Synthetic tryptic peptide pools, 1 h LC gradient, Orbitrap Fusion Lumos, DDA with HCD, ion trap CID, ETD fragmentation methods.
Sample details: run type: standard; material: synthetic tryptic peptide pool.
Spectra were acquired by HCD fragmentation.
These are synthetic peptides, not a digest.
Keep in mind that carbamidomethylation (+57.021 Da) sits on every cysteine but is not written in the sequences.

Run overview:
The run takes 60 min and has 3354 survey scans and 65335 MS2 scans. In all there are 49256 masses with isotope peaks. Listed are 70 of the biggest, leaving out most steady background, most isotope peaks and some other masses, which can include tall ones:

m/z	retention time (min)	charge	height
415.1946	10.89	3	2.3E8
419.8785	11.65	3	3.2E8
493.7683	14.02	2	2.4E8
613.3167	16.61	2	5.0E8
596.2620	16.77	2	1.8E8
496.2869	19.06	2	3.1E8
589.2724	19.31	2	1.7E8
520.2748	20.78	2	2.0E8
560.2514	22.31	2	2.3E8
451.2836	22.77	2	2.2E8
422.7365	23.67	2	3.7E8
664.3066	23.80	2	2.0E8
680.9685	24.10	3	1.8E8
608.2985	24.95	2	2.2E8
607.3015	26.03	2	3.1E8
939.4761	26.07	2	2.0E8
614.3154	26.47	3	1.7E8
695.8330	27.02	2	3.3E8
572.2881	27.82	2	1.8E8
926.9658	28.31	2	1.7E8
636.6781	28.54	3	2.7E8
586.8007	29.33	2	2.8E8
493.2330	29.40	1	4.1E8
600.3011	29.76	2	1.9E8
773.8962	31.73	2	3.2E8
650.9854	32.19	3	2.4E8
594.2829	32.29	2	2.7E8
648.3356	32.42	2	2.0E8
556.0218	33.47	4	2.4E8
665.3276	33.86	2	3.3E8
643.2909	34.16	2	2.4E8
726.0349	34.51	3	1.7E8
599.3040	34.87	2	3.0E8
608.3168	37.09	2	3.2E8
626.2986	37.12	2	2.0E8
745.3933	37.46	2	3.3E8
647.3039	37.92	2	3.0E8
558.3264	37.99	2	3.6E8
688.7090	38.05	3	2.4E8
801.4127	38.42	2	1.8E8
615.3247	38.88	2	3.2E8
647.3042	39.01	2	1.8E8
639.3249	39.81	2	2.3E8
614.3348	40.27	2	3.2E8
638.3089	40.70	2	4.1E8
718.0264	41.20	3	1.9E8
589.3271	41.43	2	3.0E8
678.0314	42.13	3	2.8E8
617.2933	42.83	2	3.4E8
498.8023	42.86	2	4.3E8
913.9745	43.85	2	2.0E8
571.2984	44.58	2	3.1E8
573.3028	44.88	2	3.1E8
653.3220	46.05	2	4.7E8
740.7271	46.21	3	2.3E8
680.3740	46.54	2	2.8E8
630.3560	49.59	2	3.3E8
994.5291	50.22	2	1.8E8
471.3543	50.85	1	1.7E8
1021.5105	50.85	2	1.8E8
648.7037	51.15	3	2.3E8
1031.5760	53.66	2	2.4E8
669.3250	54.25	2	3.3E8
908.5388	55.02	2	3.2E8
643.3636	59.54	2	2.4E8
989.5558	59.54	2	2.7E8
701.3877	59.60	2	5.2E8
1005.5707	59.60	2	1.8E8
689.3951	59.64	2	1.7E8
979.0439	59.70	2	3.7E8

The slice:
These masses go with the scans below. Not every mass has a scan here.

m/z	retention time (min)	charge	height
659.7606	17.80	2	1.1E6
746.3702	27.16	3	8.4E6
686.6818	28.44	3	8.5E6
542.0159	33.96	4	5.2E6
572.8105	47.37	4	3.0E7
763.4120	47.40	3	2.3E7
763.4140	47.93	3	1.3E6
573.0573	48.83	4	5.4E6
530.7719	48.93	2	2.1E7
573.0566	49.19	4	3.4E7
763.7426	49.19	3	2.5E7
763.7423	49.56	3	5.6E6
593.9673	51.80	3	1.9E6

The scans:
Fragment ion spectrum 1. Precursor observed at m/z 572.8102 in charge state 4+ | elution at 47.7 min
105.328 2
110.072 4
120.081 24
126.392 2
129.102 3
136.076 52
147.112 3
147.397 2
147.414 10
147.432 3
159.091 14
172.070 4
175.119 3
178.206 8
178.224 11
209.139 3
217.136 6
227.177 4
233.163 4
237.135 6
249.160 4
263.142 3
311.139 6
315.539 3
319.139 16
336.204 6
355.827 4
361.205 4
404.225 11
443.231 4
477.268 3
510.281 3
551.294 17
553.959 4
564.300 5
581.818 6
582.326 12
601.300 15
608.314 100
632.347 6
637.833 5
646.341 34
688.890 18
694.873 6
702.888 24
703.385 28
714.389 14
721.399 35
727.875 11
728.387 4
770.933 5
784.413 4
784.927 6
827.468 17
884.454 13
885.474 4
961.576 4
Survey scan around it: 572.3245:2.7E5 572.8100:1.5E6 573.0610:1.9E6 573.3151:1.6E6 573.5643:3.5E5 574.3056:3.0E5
Peak annotations: [(608.314, "y5"), (136.076, "immonium Y"), (721.399, "y6"), (646.341, "b11²⁺"), (703.385, "y6-H2O"), (702.888, "b12²⁺"), (120.081, "immonium F"), (551.294, "y4"), (159.091, "immonium W"), (884.454, "y7"), (404.225, "y3"), (336.204, "b3"), (237.135, "b2"), (581.818, "b10²⁺"), (784.927, "b13²⁺ isotope"), (637.833, "b11-NH3²⁺"), (361.205, "y6²⁺"), (784.413, "b13²⁺"), (110.072, "immonium H"), (227.177, "internal LL"), (172.070, "internal NG"), (175.119, "y1"), (209.139, "a2")]
Candidate: HVVKNGLLWDELYIGFQTR
Match confidence: 0.99

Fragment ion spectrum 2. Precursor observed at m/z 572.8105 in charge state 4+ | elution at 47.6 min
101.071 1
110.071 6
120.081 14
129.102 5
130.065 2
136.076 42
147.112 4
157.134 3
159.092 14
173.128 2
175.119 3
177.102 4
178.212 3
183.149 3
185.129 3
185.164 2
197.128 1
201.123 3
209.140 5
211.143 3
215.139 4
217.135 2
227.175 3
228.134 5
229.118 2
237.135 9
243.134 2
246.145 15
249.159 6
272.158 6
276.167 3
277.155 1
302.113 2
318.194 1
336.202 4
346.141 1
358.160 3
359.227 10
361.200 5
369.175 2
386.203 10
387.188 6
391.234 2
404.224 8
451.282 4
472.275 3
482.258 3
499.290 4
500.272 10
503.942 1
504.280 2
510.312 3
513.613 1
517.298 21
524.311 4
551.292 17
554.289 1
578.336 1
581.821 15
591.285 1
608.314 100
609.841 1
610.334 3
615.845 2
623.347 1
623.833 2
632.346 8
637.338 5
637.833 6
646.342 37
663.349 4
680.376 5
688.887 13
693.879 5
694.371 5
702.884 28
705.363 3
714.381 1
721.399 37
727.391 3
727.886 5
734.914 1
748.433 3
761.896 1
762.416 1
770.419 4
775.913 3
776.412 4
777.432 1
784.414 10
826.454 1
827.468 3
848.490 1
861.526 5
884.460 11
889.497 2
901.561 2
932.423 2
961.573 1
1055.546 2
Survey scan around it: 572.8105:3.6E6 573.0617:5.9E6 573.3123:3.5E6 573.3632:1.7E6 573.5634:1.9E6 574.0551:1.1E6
Same precursor as scan 1 and at about the same time. Recurring here: scan 1's b13²⁺, y1, y3, y4, y5, y6, y6²⁺ and y7.
Peak annotations: [(608.314, "y5"), (136.076, "immonium Y"), (721.399, "y6"), (646.342, "b11²⁺"), (702.884, "b12²⁺"), (551.292, "y4"), (581.821, "b10²⁺"), (159.092, "immonium W"), (120.081, "immonium F"), (884.460, "y7"), (784.414, "b13²⁺"), (237.135, "b2"), (404.224, "y3"), (110.071, "immonium H"), (249.159, "internal LY-CO"), (637.833, "b11-NH3²⁺"), (209.140, "a2"), (361.200, "y6²⁺"), (694.371, "b12-NH3²⁺"), (693.879, "b12-H2O²⁺"), (861.526, "b8"), (637.338, "b11-H2O²⁺"), (336.202, "b3"), (776.412, "b13-NH3²⁺ isotope"), (215.139, "internal EL-CO"), (524.311, "b9²⁺"), (705.363, "b18³⁺"), (276.167, "y2"), (748.433, "b7"), (175.119, "y1"), (227.175, "internal LL"), (775.913, "b13-NH3²⁺"), (358.160, "internal DEL"), (243.134, "internal EL"), (302.113, "internal WD"), (578.336, "b5"), (591.285, "y5-NH3"), (101.071, "immonium Q"), (277.155, "internal LY"), (761.896, "y12-H2O²⁺")]
Candidate: HVVKNGLLWDELYIGFQTR
Match confidence: 0.99

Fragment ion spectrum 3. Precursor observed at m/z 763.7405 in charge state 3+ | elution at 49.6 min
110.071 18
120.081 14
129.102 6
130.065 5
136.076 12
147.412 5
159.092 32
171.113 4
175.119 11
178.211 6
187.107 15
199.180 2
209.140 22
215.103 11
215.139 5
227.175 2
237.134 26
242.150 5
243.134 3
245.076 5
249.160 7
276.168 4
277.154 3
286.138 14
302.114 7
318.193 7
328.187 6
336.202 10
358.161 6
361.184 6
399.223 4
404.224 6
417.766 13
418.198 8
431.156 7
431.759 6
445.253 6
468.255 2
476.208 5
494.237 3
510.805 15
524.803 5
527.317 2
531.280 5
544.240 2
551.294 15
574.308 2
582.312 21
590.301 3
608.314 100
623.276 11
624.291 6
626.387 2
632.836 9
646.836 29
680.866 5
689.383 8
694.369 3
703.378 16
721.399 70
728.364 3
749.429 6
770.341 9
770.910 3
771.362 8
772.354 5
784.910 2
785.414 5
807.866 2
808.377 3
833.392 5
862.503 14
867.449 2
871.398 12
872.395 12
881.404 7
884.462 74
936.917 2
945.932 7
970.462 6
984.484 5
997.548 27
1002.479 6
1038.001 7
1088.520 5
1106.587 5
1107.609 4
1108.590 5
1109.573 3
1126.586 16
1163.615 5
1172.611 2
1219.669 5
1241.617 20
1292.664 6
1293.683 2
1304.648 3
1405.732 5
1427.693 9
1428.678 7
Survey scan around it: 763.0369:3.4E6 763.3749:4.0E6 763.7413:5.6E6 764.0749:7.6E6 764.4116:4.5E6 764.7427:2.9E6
Compared with scan 2, this peptide measures about 0.99 Da heavier. The peaks in common include that scan's b3, y1, y2, y3, y4, y5, y6 and y7. Moved by the same mass, divided by the ion's charge: scan 2's b7 to 749.429, b8 to 862.503, b9²⁺ to 524.803, b10²⁺ to 582.312, b11²⁺ to 646.836.
Peak annotations: [(608.314, "y5"), (884.462, "y7"), (721.399, "y6"), (159.092, "immonium W"), (646.836, "b11²⁺"), (997.548, "y8"), (237.134, "b2"), (209.140, "a2"), (582.312, "b10²⁺"), (1241.617, "y10"), (110.071, "immonium H"), (703.378, "b12²⁺"), (1126.586, "y9"), (551.294, "y4"), (862.503, "b8"), (120.081, "immonium F"), (286.138, "internal N(+0.98)GL"), (136.076, "immonium Y"), (175.119, "y1"), (336.202, "b3"), (1427.693, "y11"), (249.160, "internal LY-CO"), (302.114, "internal WD"), (1428.678, "y11 isotope"), (318.193, "b3-H2O"), (431.156, "internal WDE"), (404.224, "y3"), (1292.664, "b11"), (431.759, "b8²⁺"), (749.429, "b7"), (358.161, "internal DEL"), (524.803, "b9²⁺"), (245.076, "internal DE"), (215.139, "internal EL-CO"), (1163.615, "b10"), (1405.732, "b12"), (1108.590, "y9-H2O"), (399.223, "internal N(+0.98)GLL"), (171.113, "internal GL"), (276.168, "y2"), (243.134, "internal EL"), (277.154, "internal LY"), (694.369, "b12-H2O²⁺"), (590.301, "y5-H2O"), (1109.573, "y9-NH3"), (784.910, "b13²⁺"), (227.175, "internal LL"), (1293.683, "b11 isotope"), (199.180, "internal LL-CO"), (544.240, "internal LWDE")]
Candidate: HVVKN(+0.98)GLLWDELYIGFQTR
Match confidence: 0.95

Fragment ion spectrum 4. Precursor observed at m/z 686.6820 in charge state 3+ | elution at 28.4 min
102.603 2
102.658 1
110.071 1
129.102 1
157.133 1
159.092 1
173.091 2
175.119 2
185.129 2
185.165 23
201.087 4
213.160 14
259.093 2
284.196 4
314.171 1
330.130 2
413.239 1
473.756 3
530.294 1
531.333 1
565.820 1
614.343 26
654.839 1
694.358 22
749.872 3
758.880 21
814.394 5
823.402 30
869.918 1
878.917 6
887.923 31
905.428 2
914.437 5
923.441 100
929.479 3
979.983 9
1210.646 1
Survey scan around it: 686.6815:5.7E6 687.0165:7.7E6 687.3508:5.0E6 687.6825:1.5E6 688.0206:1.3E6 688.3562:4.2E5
Peak annotations: [(923.441, "y16²⁺"), (887.923, "y15²⁺"), (823.402, "y14²⁺"), (614.343, "y11²⁺"), (185.165, "a2"), (694.358, "y12²⁺"), (758.880, "y13²⁺"), (213.160, "b2"), (979.983, "y17²⁺"), (878.917, "y15-H2O²⁺"), (814.394, "y14-H2O²⁺"), (914.437, "y16-H2O²⁺"), (284.196, "b3"), (201.087, "internal AE"), (473.756, "y8²⁺"), (749.872, "y13-H2O²⁺"), (929.479, "y8-NH3"), (173.091, "internal AE-CO"), (330.130, "internal AEE"), (175.119, "y1"), (185.129, "internal LA"), (259.093, "internal EE"), (565.820, "y10²⁺"), (1210.646, "y11-NH3"), (157.133, "internal LA-CO"), (314.171, "internal LAE"), (531.333, "y4"), (413.239, "b4"), (530.294, "y9²⁺")]
Candidate: VLAEEECPALGTQERLSR
Match confidence: 0.99

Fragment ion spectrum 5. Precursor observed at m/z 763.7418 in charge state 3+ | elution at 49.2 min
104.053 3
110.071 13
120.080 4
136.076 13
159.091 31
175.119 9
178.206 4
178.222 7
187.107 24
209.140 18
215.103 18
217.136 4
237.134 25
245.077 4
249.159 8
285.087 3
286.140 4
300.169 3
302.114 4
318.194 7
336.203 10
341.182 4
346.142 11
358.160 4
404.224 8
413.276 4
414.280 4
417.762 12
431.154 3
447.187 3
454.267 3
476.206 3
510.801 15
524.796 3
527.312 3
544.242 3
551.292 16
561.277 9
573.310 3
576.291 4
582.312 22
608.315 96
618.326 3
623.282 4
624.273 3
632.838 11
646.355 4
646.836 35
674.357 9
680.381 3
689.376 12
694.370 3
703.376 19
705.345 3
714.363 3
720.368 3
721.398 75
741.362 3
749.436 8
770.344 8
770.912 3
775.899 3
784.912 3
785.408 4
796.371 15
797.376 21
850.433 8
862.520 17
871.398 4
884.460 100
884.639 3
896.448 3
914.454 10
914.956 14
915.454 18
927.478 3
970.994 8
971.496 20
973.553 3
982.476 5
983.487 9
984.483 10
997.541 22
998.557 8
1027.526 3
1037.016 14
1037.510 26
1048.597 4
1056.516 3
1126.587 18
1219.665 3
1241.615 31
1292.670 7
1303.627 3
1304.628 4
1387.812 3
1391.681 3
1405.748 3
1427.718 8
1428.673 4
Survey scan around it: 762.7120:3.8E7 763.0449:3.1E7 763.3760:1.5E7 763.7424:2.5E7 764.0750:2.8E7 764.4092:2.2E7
Same precursor as scan 3 and at about the same time. Recurring here: that scan's y4, y5, y6, y7, y8, y9, y10 and y11.
Peak annotations: [(884.460, "y7"), (608.315, "y5"), (721.398, "y6"), (646.836, "b11²⁺"), (159.091, "immonium W"), (1241.615, "y10"), (237.134, "b2"), (997.541, "y8"), (582.312, "b10²⁺"), (703.376, "b12²⁺"), (209.140, "a2"), (1126.587, "y9"), (862.520, "b8"), (551.292, "y4"), (136.076, "immonium Y"), (110.071, "immonium H"), (336.203, "b3"), (175.119, "y1"), (998.557, "y8 isotope"), (404.224, "y3"), (749.436, "b7"), (1427.718, "y11"), (318.194, "b3-H2O"), (1292.670, "b11"), (286.140, "internal N(+0.98)GL"), (120.080, "immonium F"), (785.408, "b13²⁺ isotope"), (358.160, "internal DEL"), (302.114, "internal WD"), (1048.597, "b9"), (245.077, "internal DE"), (694.370, "b12-H2O²⁺"), (784.912, "b13²⁺"), (544.242, "internal LWDE"), (1405.748, "b12"), (714.363, "y11²⁺"), (775.899, "b13-H2O²⁺"), (573.310, "b10-H2O²⁺"), (524.796, "b9²⁺"), (300.169, "internal LW"), (431.154, "internal WDE"), (705.345, "y11-H2O²⁺"), (618.326, "b6-H2O")]
Candidate: HVVKN(+0.98)GLLWDELYIGFQTR
Match confidence: 0.95

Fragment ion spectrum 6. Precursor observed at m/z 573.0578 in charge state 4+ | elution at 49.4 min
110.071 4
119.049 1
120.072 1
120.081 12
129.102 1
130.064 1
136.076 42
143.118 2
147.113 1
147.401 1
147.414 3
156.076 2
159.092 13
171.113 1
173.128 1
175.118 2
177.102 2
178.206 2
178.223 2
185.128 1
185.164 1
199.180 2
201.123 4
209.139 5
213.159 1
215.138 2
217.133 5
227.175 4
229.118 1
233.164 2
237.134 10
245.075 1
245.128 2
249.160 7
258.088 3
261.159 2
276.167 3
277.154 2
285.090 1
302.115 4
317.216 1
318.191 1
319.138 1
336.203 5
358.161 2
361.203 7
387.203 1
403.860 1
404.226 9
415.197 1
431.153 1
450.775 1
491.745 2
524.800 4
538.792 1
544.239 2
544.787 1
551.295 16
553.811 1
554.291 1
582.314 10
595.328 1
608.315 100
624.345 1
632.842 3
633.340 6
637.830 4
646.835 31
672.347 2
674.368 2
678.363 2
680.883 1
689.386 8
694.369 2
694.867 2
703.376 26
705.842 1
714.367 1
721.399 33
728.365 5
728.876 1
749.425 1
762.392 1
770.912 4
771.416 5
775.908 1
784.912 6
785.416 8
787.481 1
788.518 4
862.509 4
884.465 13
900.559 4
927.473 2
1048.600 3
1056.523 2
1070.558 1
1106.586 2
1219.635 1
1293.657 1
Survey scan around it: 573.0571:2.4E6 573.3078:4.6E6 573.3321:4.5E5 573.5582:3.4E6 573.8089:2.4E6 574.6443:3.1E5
Peak annotations: no assignments
Candidate: unknown

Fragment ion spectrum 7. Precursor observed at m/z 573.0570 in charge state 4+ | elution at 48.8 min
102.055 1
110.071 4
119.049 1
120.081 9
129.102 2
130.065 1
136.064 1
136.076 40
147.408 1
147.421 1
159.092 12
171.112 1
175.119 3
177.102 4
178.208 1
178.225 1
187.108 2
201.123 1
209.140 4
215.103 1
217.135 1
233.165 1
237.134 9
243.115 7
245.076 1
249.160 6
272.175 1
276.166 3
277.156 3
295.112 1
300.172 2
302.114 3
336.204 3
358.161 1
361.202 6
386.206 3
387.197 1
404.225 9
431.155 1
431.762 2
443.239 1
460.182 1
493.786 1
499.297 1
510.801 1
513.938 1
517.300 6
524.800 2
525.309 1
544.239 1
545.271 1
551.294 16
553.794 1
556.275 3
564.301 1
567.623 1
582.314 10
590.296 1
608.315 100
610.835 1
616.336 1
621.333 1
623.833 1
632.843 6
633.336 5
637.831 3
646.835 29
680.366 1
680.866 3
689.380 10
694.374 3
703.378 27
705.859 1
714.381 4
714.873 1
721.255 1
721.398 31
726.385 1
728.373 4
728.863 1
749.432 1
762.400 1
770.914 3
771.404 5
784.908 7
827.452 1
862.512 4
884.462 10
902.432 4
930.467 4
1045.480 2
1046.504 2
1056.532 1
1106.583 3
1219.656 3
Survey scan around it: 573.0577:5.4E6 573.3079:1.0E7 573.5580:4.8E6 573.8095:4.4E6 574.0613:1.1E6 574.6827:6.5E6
Peak annotations: [(608.315, "y5"), (136.076, "immonium Y"), (721.398, "y6"), (646.835, "b11²⁺"), (703.378, "b12²⁺"), (551.294, "y4"), (159.092, "immonium W"), (884.462, "y7"), (582.314, "b10²⁺"), (404.225, "y3"), (120.081, "immonium F"), (237.134, "b2"), (784.908, "b13²⁺"), (361.202, "y6²⁺"), (249.160, "internal LY-CO"), (110.071, "immonium H"), (209.140, "a2"), (862.512, "b8"), (637.831, "b11-H2O²⁺"), (276.166, "y2"), (694.374, "b12-H2O²⁺"), (175.119, "y1"), (336.204, "b3"), (302.114, "internal WD"), (277.156, "internal LY"), (524.800, "b9²⁺"), (431.762, "b8²⁺"), (300.172, "internal LW"), (544.239, "internal LWDE"), (387.197, "y3-NH3"), (525.309, "b9²⁺ isotope"), (171.112, "internal GL"), (358.161, "internal DEL"), (245.076, "internal DE"), (102.055, "immonium E"), (272.175, "internal LW-CO"), (431.155, "internal WDE"), (749.432, "b7")]
Candidate: HVVKN(+0.98)GLLWDELYIGFQTR
Match confidence: 0.35
Not ruled out: another sequence or form 0.65

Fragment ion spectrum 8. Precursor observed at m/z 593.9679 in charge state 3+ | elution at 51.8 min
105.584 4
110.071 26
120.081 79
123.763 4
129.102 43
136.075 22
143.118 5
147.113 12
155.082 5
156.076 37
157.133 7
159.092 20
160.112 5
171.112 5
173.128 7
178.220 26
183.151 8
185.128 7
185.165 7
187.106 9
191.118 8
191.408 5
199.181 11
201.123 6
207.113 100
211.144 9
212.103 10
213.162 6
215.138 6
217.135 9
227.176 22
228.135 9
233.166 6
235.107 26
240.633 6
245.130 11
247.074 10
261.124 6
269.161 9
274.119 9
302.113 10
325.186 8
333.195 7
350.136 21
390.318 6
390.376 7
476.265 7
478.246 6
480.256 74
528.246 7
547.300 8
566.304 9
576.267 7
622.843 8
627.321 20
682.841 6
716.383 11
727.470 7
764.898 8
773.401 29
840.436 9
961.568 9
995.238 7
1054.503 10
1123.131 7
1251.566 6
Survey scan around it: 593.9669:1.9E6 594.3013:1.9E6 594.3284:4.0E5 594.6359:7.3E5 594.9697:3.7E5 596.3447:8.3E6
Peak annotations: [(207.113, "a2"), (120.081, "immonium F"), (480.256, "y4"), (156.076, "y1"), (773.401, "y12²⁺"), (235.107, "b2"), (110.071, "immonium H"), (136.075, "immonium Y"), (350.136, "b3"), (627.321, "y5"), (159.092, "immonium W"), (245.130, "internal FP"), (1054.503, "b8"), (302.113, "internal DW"), (212.103, "internal PN"), (269.161, "y2"), (840.436, "y7"), (274.119, "internal DW-CO"), (228.135, "internal NL"), (217.135, "internal FP-CO"), (622.843, "y10²⁺"), (325.186, "internal PNL"), (240.633, "y4²⁺")]
Candidate: SFDWYLKNVFPNLH
Match confidence: 0.99

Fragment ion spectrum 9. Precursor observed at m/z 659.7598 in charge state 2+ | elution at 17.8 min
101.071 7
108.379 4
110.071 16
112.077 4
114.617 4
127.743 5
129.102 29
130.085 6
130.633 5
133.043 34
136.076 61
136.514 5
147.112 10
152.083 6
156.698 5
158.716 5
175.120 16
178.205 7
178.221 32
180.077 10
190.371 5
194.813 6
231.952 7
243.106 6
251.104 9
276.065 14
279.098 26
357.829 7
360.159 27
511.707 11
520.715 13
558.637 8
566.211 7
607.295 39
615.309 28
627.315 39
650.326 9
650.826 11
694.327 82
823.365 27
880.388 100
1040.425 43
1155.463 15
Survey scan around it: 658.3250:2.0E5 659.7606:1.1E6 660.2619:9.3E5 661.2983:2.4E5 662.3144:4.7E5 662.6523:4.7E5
Peak annotations: [(880.388, "y8"), (694.327, "y6"), (136.076, "immonium Y"), (1040.425, "y9"), (607.295, "y5"), (133.043, "immonium C(cam)"), (823.365, "y7"), (279.098, "b2"), (175.120, "y1"), (1155.463, "y10"), (276.065, "internal DC"), (520.715, "y9²⁺"), (511.707, "y9-H2O²⁺"), (251.104, "a2")]
Candidate: YDCGESGNNFR
Match confidence: 0.99

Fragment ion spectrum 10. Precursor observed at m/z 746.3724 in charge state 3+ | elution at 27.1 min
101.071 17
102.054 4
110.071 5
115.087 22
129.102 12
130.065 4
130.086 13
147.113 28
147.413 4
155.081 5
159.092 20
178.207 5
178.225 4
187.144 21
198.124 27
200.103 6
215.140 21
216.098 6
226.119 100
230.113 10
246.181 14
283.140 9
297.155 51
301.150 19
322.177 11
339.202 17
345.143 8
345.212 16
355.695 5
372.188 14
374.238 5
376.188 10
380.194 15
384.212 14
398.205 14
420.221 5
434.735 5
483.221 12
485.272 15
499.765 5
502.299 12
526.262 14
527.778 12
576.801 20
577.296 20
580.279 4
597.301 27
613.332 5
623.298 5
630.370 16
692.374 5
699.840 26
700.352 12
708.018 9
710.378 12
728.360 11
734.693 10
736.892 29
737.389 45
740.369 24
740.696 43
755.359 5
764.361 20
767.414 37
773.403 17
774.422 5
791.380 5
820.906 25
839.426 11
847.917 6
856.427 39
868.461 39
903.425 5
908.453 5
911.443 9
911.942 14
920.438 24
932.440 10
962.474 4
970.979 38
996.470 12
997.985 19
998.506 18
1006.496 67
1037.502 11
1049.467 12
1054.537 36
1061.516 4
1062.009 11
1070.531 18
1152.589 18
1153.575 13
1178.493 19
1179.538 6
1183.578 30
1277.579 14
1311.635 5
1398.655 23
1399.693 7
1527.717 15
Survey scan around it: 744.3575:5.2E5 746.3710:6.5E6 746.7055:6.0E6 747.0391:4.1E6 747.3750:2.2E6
Peak annotations: [(226.119, "b2"), (1006.496, "y17²⁺"), (297.155, "b3"), (740.696, "precursor-NH3³⁺"), (868.461, "y7"), (856.427, "y14²⁺"), (970.979, "y16²⁺"), (767.414, "y6"), (1183.578, "b11"), (147.113, "y1"), (198.124, "a2"), (597.301, "b6"), (699.840, "y11²⁺"), (820.906, "y13²⁺"), (920.438, "y15²⁺"), (740.369, "precursor-H2O³⁺"), (1398.655, "y11"), (159.092, "immonium W"), (764.361, "y12²⁺"), (301.150, "internal QAT"), (997.985, "y17-NH3²⁺"), (1070.531, "y18²⁺"), (101.071, "immonium Q"), (380.194, "b4-H2O"), (1527.717, "y12"), (485.272, "y4-NH3"), (372.188, "internal ATQA"), (398.205, "b4"), (246.181, "y2"), (526.262, "b5"), (384.212, "y6²⁺"), (911.942, "y15-NH3²⁺"), (130.086, "y1-NH3"), (129.102, "y1-H2O"), (527.778, "y8²⁺"), (700.352, "y11²⁺ isotope"), (502.299, "y4"), (996.470, "b17²⁺"), (710.378, "b7"), (1037.502, "b10-NH3"), (839.426, "b8"), (1062.009, "y18-NH3²⁺"), (230.113, "internal TQ"), (932.440, "b16²⁺"), (283.140, "internal QAT-H2O"), (911.443, "y15-H2O²⁺"), (345.143, "internal ESQ"), (847.917, "y14-NH3²⁺"), (216.098, "internal SQ"), (200.103, "internal QA"), (110.071, "immonium H"), (613.332, "y5-NH3"), (434.735, "y7²⁺"), (1311.635, "y10"), (692.374, "b7-H2O"), (908.453, "b9-H2O"), (374.238, "y3"), (755.359, "y12-H2O²⁺"), (102.054, "immonium E"), (962.474, "y16-NH3²⁺"), (1061.516, "y18-H2O²⁺"), (580.279, "b6-NH3")]
Candidate: PQATQALESQEWTHQQQVK
Match confidence: 0.99

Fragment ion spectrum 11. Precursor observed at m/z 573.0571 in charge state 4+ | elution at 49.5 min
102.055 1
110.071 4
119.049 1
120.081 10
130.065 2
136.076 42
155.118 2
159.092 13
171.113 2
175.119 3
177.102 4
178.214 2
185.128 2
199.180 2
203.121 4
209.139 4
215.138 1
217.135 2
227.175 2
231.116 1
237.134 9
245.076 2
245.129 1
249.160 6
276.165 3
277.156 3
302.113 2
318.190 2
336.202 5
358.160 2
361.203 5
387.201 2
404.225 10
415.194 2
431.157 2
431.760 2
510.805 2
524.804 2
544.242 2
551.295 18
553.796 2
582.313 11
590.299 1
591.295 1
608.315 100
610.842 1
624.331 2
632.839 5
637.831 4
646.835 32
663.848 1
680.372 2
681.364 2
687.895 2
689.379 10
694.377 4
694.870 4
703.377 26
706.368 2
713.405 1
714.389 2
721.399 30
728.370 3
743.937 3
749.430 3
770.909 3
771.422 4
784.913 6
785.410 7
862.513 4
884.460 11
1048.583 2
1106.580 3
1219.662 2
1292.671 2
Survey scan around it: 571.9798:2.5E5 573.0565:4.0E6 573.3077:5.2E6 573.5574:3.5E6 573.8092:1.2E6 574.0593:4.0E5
The same neutral mass as scan 3, in a different charge state and at about the same time. The peaks in common include that scan's b13²⁺, y1, y2, y3, y4, y5, y6 and y7.
Peak annotations: [(608.315, "y5"), (136.076, "immonium Y"), (646.835, "b11²⁺"), (721.399, "y6"), (703.377, "b12²⁺"), (551.295, "y4"), (159.092, "immonium W"), (884.460, "y7"), (582.313, "b10²⁺"), (404.225, "y3"), (120.081, "immonium F"), (237.134, "b2"), (785.410, "b13²⁺ isotope"), (249.160, "internal LY-CO"), (784.913, "b13²⁺"), (361.203, "y6²⁺"), (336.202, "b3"), (694.377, "b12-H2O²⁺"), (637.831, "b11-H2O²⁺"), (209.139, "a2"), (110.071, "immonium H"), (694.870, "b12-NH3²⁺"), (862.513, "b8"), (175.119, "y1"), (276.165, "y2"), (277.156, "internal LY"), (749.430, "b7"), (245.076, "internal DE"), (387.201, "y3-NH3"), (524.804, "b9²⁺"), (1048.583, "b9"), (302.113, "internal WD"), (318.190, "b3-H2O"), (358.160, "internal DEL"), (199.180, "internal LL-CO"), (431.760, "b8²⁺"), (227.175, "internal LL"), (171.113, "internal GL"), (1292.671, "b11"), (431.157, "internal WDE"), (415.194, "internal LWD"), (544.242, "internal LWDE"), (590.299, "y5-H2O"), (102.055, "immonium E"), (591.295, "y5-NH3")]
Candidate: HVVKN(+0.98)GLLWDELYIGFQTR
Match confidence: 0.95

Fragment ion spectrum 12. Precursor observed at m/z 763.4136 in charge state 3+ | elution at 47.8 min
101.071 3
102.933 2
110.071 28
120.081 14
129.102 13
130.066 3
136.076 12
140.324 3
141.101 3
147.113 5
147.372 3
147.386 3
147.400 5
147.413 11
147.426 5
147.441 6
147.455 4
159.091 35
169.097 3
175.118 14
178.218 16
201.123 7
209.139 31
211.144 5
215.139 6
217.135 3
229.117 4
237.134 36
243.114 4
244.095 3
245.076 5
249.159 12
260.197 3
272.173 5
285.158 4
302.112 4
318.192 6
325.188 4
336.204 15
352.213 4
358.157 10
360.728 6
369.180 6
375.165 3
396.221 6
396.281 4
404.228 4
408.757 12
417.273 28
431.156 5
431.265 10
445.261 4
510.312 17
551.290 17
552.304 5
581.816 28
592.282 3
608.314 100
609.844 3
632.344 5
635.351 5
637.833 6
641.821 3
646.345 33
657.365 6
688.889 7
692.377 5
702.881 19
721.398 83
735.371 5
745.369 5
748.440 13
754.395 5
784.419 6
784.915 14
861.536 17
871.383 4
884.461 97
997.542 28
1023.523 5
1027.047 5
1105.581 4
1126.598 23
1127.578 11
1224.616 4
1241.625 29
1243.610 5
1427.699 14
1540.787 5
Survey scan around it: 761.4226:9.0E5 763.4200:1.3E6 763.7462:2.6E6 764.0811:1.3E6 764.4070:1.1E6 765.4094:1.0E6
The same neutral mass as scan 2, in a different charge state and at about the same time. Shared peaks include that scan's b12²⁺, b13²⁺, y1, y3, y4, y5, y6 and y7.
Peak annotations: [(608.314, "y5"), (884.461, "y7"), (721.398, "y6"), (237.134, "b2"), (159.091, "immonium W"), (646.345, "b11²⁺"), (209.139, "a2"), (1241.625, "y10"), (997.542, "y8"), (581.816, "b10²⁺"), (110.071, "immonium H"), (1126.598, "y9"), (702.881, "b12²⁺"), (551.290, "y4"), (861.536, "b8"), (336.204, "b3"), (1427.699, "y11"), (120.081, "immonium F"), (175.118, "y1"), (748.440, "b7"), (136.076, "immonium Y"), (431.265, "b8²⁺"), (358.157, "internal DEL"), (637.833, "b11-NH3²⁺"), (318.192, "b6²⁺"), (784.419, "b13²⁺"), (431.156, "internal WDE"), (635.351, "b6"), (1540.787, "y12"), (552.304, "y4 isotope"), (245.076, "internal DE"), (404.228, "y3"), (302.112, "internal WD"), (285.158, "internal NGL"), (1224.616, "y10-NH3"), (101.071, "immonium Q")]
Candidate: HVVKNGLLWDELYIGFQTR
Match confidence: 0.99

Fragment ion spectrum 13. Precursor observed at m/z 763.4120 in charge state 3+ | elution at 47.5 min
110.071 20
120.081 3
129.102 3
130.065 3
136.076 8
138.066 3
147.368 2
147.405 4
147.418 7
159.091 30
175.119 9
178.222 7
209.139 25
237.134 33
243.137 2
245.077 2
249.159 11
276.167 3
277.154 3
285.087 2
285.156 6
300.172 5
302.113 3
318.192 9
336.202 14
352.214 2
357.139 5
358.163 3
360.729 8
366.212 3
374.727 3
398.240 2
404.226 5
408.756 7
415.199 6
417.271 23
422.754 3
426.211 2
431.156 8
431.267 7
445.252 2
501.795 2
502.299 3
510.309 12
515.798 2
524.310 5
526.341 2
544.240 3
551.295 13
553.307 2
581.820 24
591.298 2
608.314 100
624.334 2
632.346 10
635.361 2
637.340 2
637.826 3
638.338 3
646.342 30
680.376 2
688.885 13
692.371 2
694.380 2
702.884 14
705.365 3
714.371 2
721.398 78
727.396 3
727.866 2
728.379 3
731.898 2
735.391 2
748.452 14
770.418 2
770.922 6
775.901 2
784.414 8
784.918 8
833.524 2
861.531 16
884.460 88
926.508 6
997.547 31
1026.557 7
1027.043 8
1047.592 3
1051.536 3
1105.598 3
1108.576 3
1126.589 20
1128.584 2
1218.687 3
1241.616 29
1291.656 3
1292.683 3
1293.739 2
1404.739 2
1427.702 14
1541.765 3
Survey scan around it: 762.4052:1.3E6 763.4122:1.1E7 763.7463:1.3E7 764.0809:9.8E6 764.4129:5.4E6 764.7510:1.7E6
Same neutral mass as scan 2, at another charge and at about the same time. Recurring here: scan 2's b13²⁺, y1, y2, y3, y4, y5, y6 and y7.
Peak annotations: [(608.314, "y5"), (884.460, "y7"), (721.398, "y6"), (237.134, "b2"), (997.547, "y8"), (646.342, "b11²⁺"), (159.091, "immonium W"), (1241.616, "y10"), (209.139, "a2"), (581.820, "b10²⁺"), (1126.589, "y9"), (110.071, "immonium H"), (861.531, "b8"), (336.202, "b3"), (702.884, "b12²⁺"), (1427.702, "y11"), (748.452, "b7"), (551.295, "y4"), (249.159, "internal LY-CO"), (175.119, "y1"), (136.076, "immonium Y"), (784.918, "b13²⁺ isotope"), (431.156, "internal WDE"), (1027.043, "y17²⁺ isotope"), (784.414, "b13²⁺"), (431.267, "b8²⁺"), (1026.557, "y17²⁺"), (285.156, "internal NGL"), (415.199, "internal LWD"), (524.310, "b9²⁺"), (300.172, "internal LW"), (404.226, "y3"), (302.113, "internal WD"), (120.081, "immonium F"), (358.163, "internal DEL"), (637.826, "b11-NH3²⁺"), (1047.592, "b9"), (422.754, "b8-NH3²⁺"), (638.338, "b11-NH3²⁺ isotope"), (276.167, "y2"), (366.212, "b7-NH3²⁺"), (277.154, "internal LY"), (374.727, "b7²⁺"), (1108.576, "y9-H2O"), (544.240, "internal LWDE"), (833.524, "a8"), (637.340, "b11-H2O²⁺"), (775.901, "b13-NH3²⁺"), (635.361, "b6"), (245.077, "internal DE"), (591.298, "y5-NH3"), (694.380, "b12-NH3²⁺"), (1404.739, "b12"), (398.240, "internal NGLL"), (515.798, "b9-NH3²⁺"), (243.137, "internal EL")]
Candidate: HVVKNGLLWDELYIGFQTR
Match confidence: 0.99

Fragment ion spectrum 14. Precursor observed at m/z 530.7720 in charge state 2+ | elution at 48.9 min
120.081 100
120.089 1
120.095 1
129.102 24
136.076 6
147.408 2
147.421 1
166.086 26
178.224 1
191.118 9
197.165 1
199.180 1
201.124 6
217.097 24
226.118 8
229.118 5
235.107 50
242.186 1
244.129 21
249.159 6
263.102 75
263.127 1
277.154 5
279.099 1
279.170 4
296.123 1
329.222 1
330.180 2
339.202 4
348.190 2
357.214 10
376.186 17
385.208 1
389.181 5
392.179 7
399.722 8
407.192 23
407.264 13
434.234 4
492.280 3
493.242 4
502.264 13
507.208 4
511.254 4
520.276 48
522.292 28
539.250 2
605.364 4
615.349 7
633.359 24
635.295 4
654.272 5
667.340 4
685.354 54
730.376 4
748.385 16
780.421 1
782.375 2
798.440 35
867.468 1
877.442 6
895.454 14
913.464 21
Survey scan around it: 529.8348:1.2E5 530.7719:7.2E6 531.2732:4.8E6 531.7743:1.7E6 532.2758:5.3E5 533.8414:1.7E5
Peak annotations: [(120.081, "immonium F"), (263.102, "b2"), (685.354, "y5"), (235.107, "a2"), (520.276, "internal IYDK"), (798.440, "y6"), (522.292, "y4"), (166.086, "y1"), (407.192, "internal YDK"), (913.464, "y7"), (244.129, "internal DK"), (376.186, "b3"), (895.454, "b7"), (407.264, "y3"), (357.214, "internal DKL"), (399.722, "y6²⁺"), (392.179, "internal DIY"), (877.442, "b7-H2O"), (249.159, "internal IY-CO"), (136.076, "immonium Y"), (201.124, "internal DI-CO"), (654.272, "b5"), (229.118, "internal DI"), (277.154, "internal IY"), (507.208, "internal DIYD"), (279.170, "y2"), (667.340, "y5-H2O"), (511.254, "a4"), (782.375, "b6"), (348.190, "a3"), (539.250, "b4"), (867.468, "a7"), (780.421, "y6-H2O"), (242.186, "internal KL"), (279.099, "internal YD")]
Candidate: FDIYDKLF
Match confidence: 0.99

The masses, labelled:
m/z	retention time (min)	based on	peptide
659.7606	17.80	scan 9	YDCGESGNNFR
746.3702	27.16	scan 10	PQATQALESQEWTHQQQVK
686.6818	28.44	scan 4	VLAEEECPALGTQERLSR
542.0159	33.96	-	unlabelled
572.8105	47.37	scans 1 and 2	HVVKNGLLWDELYIGFQTR
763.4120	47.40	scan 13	HVVKNGLLWDELYIGFQTR
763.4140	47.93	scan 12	HVVKNGLLWDELYIGFQTR
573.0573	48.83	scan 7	HVVKN(+0.98)GLLWDELYIGFQTR (only a guess)
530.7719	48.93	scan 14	FDIYDKLF
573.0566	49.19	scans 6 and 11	HVVKN(+0.98)GLLWDELYIGFQTR
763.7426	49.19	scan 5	HVVKN(+0.98)GLLWDELYIGFQTR
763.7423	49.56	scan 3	HVVKN(+0.98)GLLWDELYIGFQTR
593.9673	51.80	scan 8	SFDWYLKNVFPNLH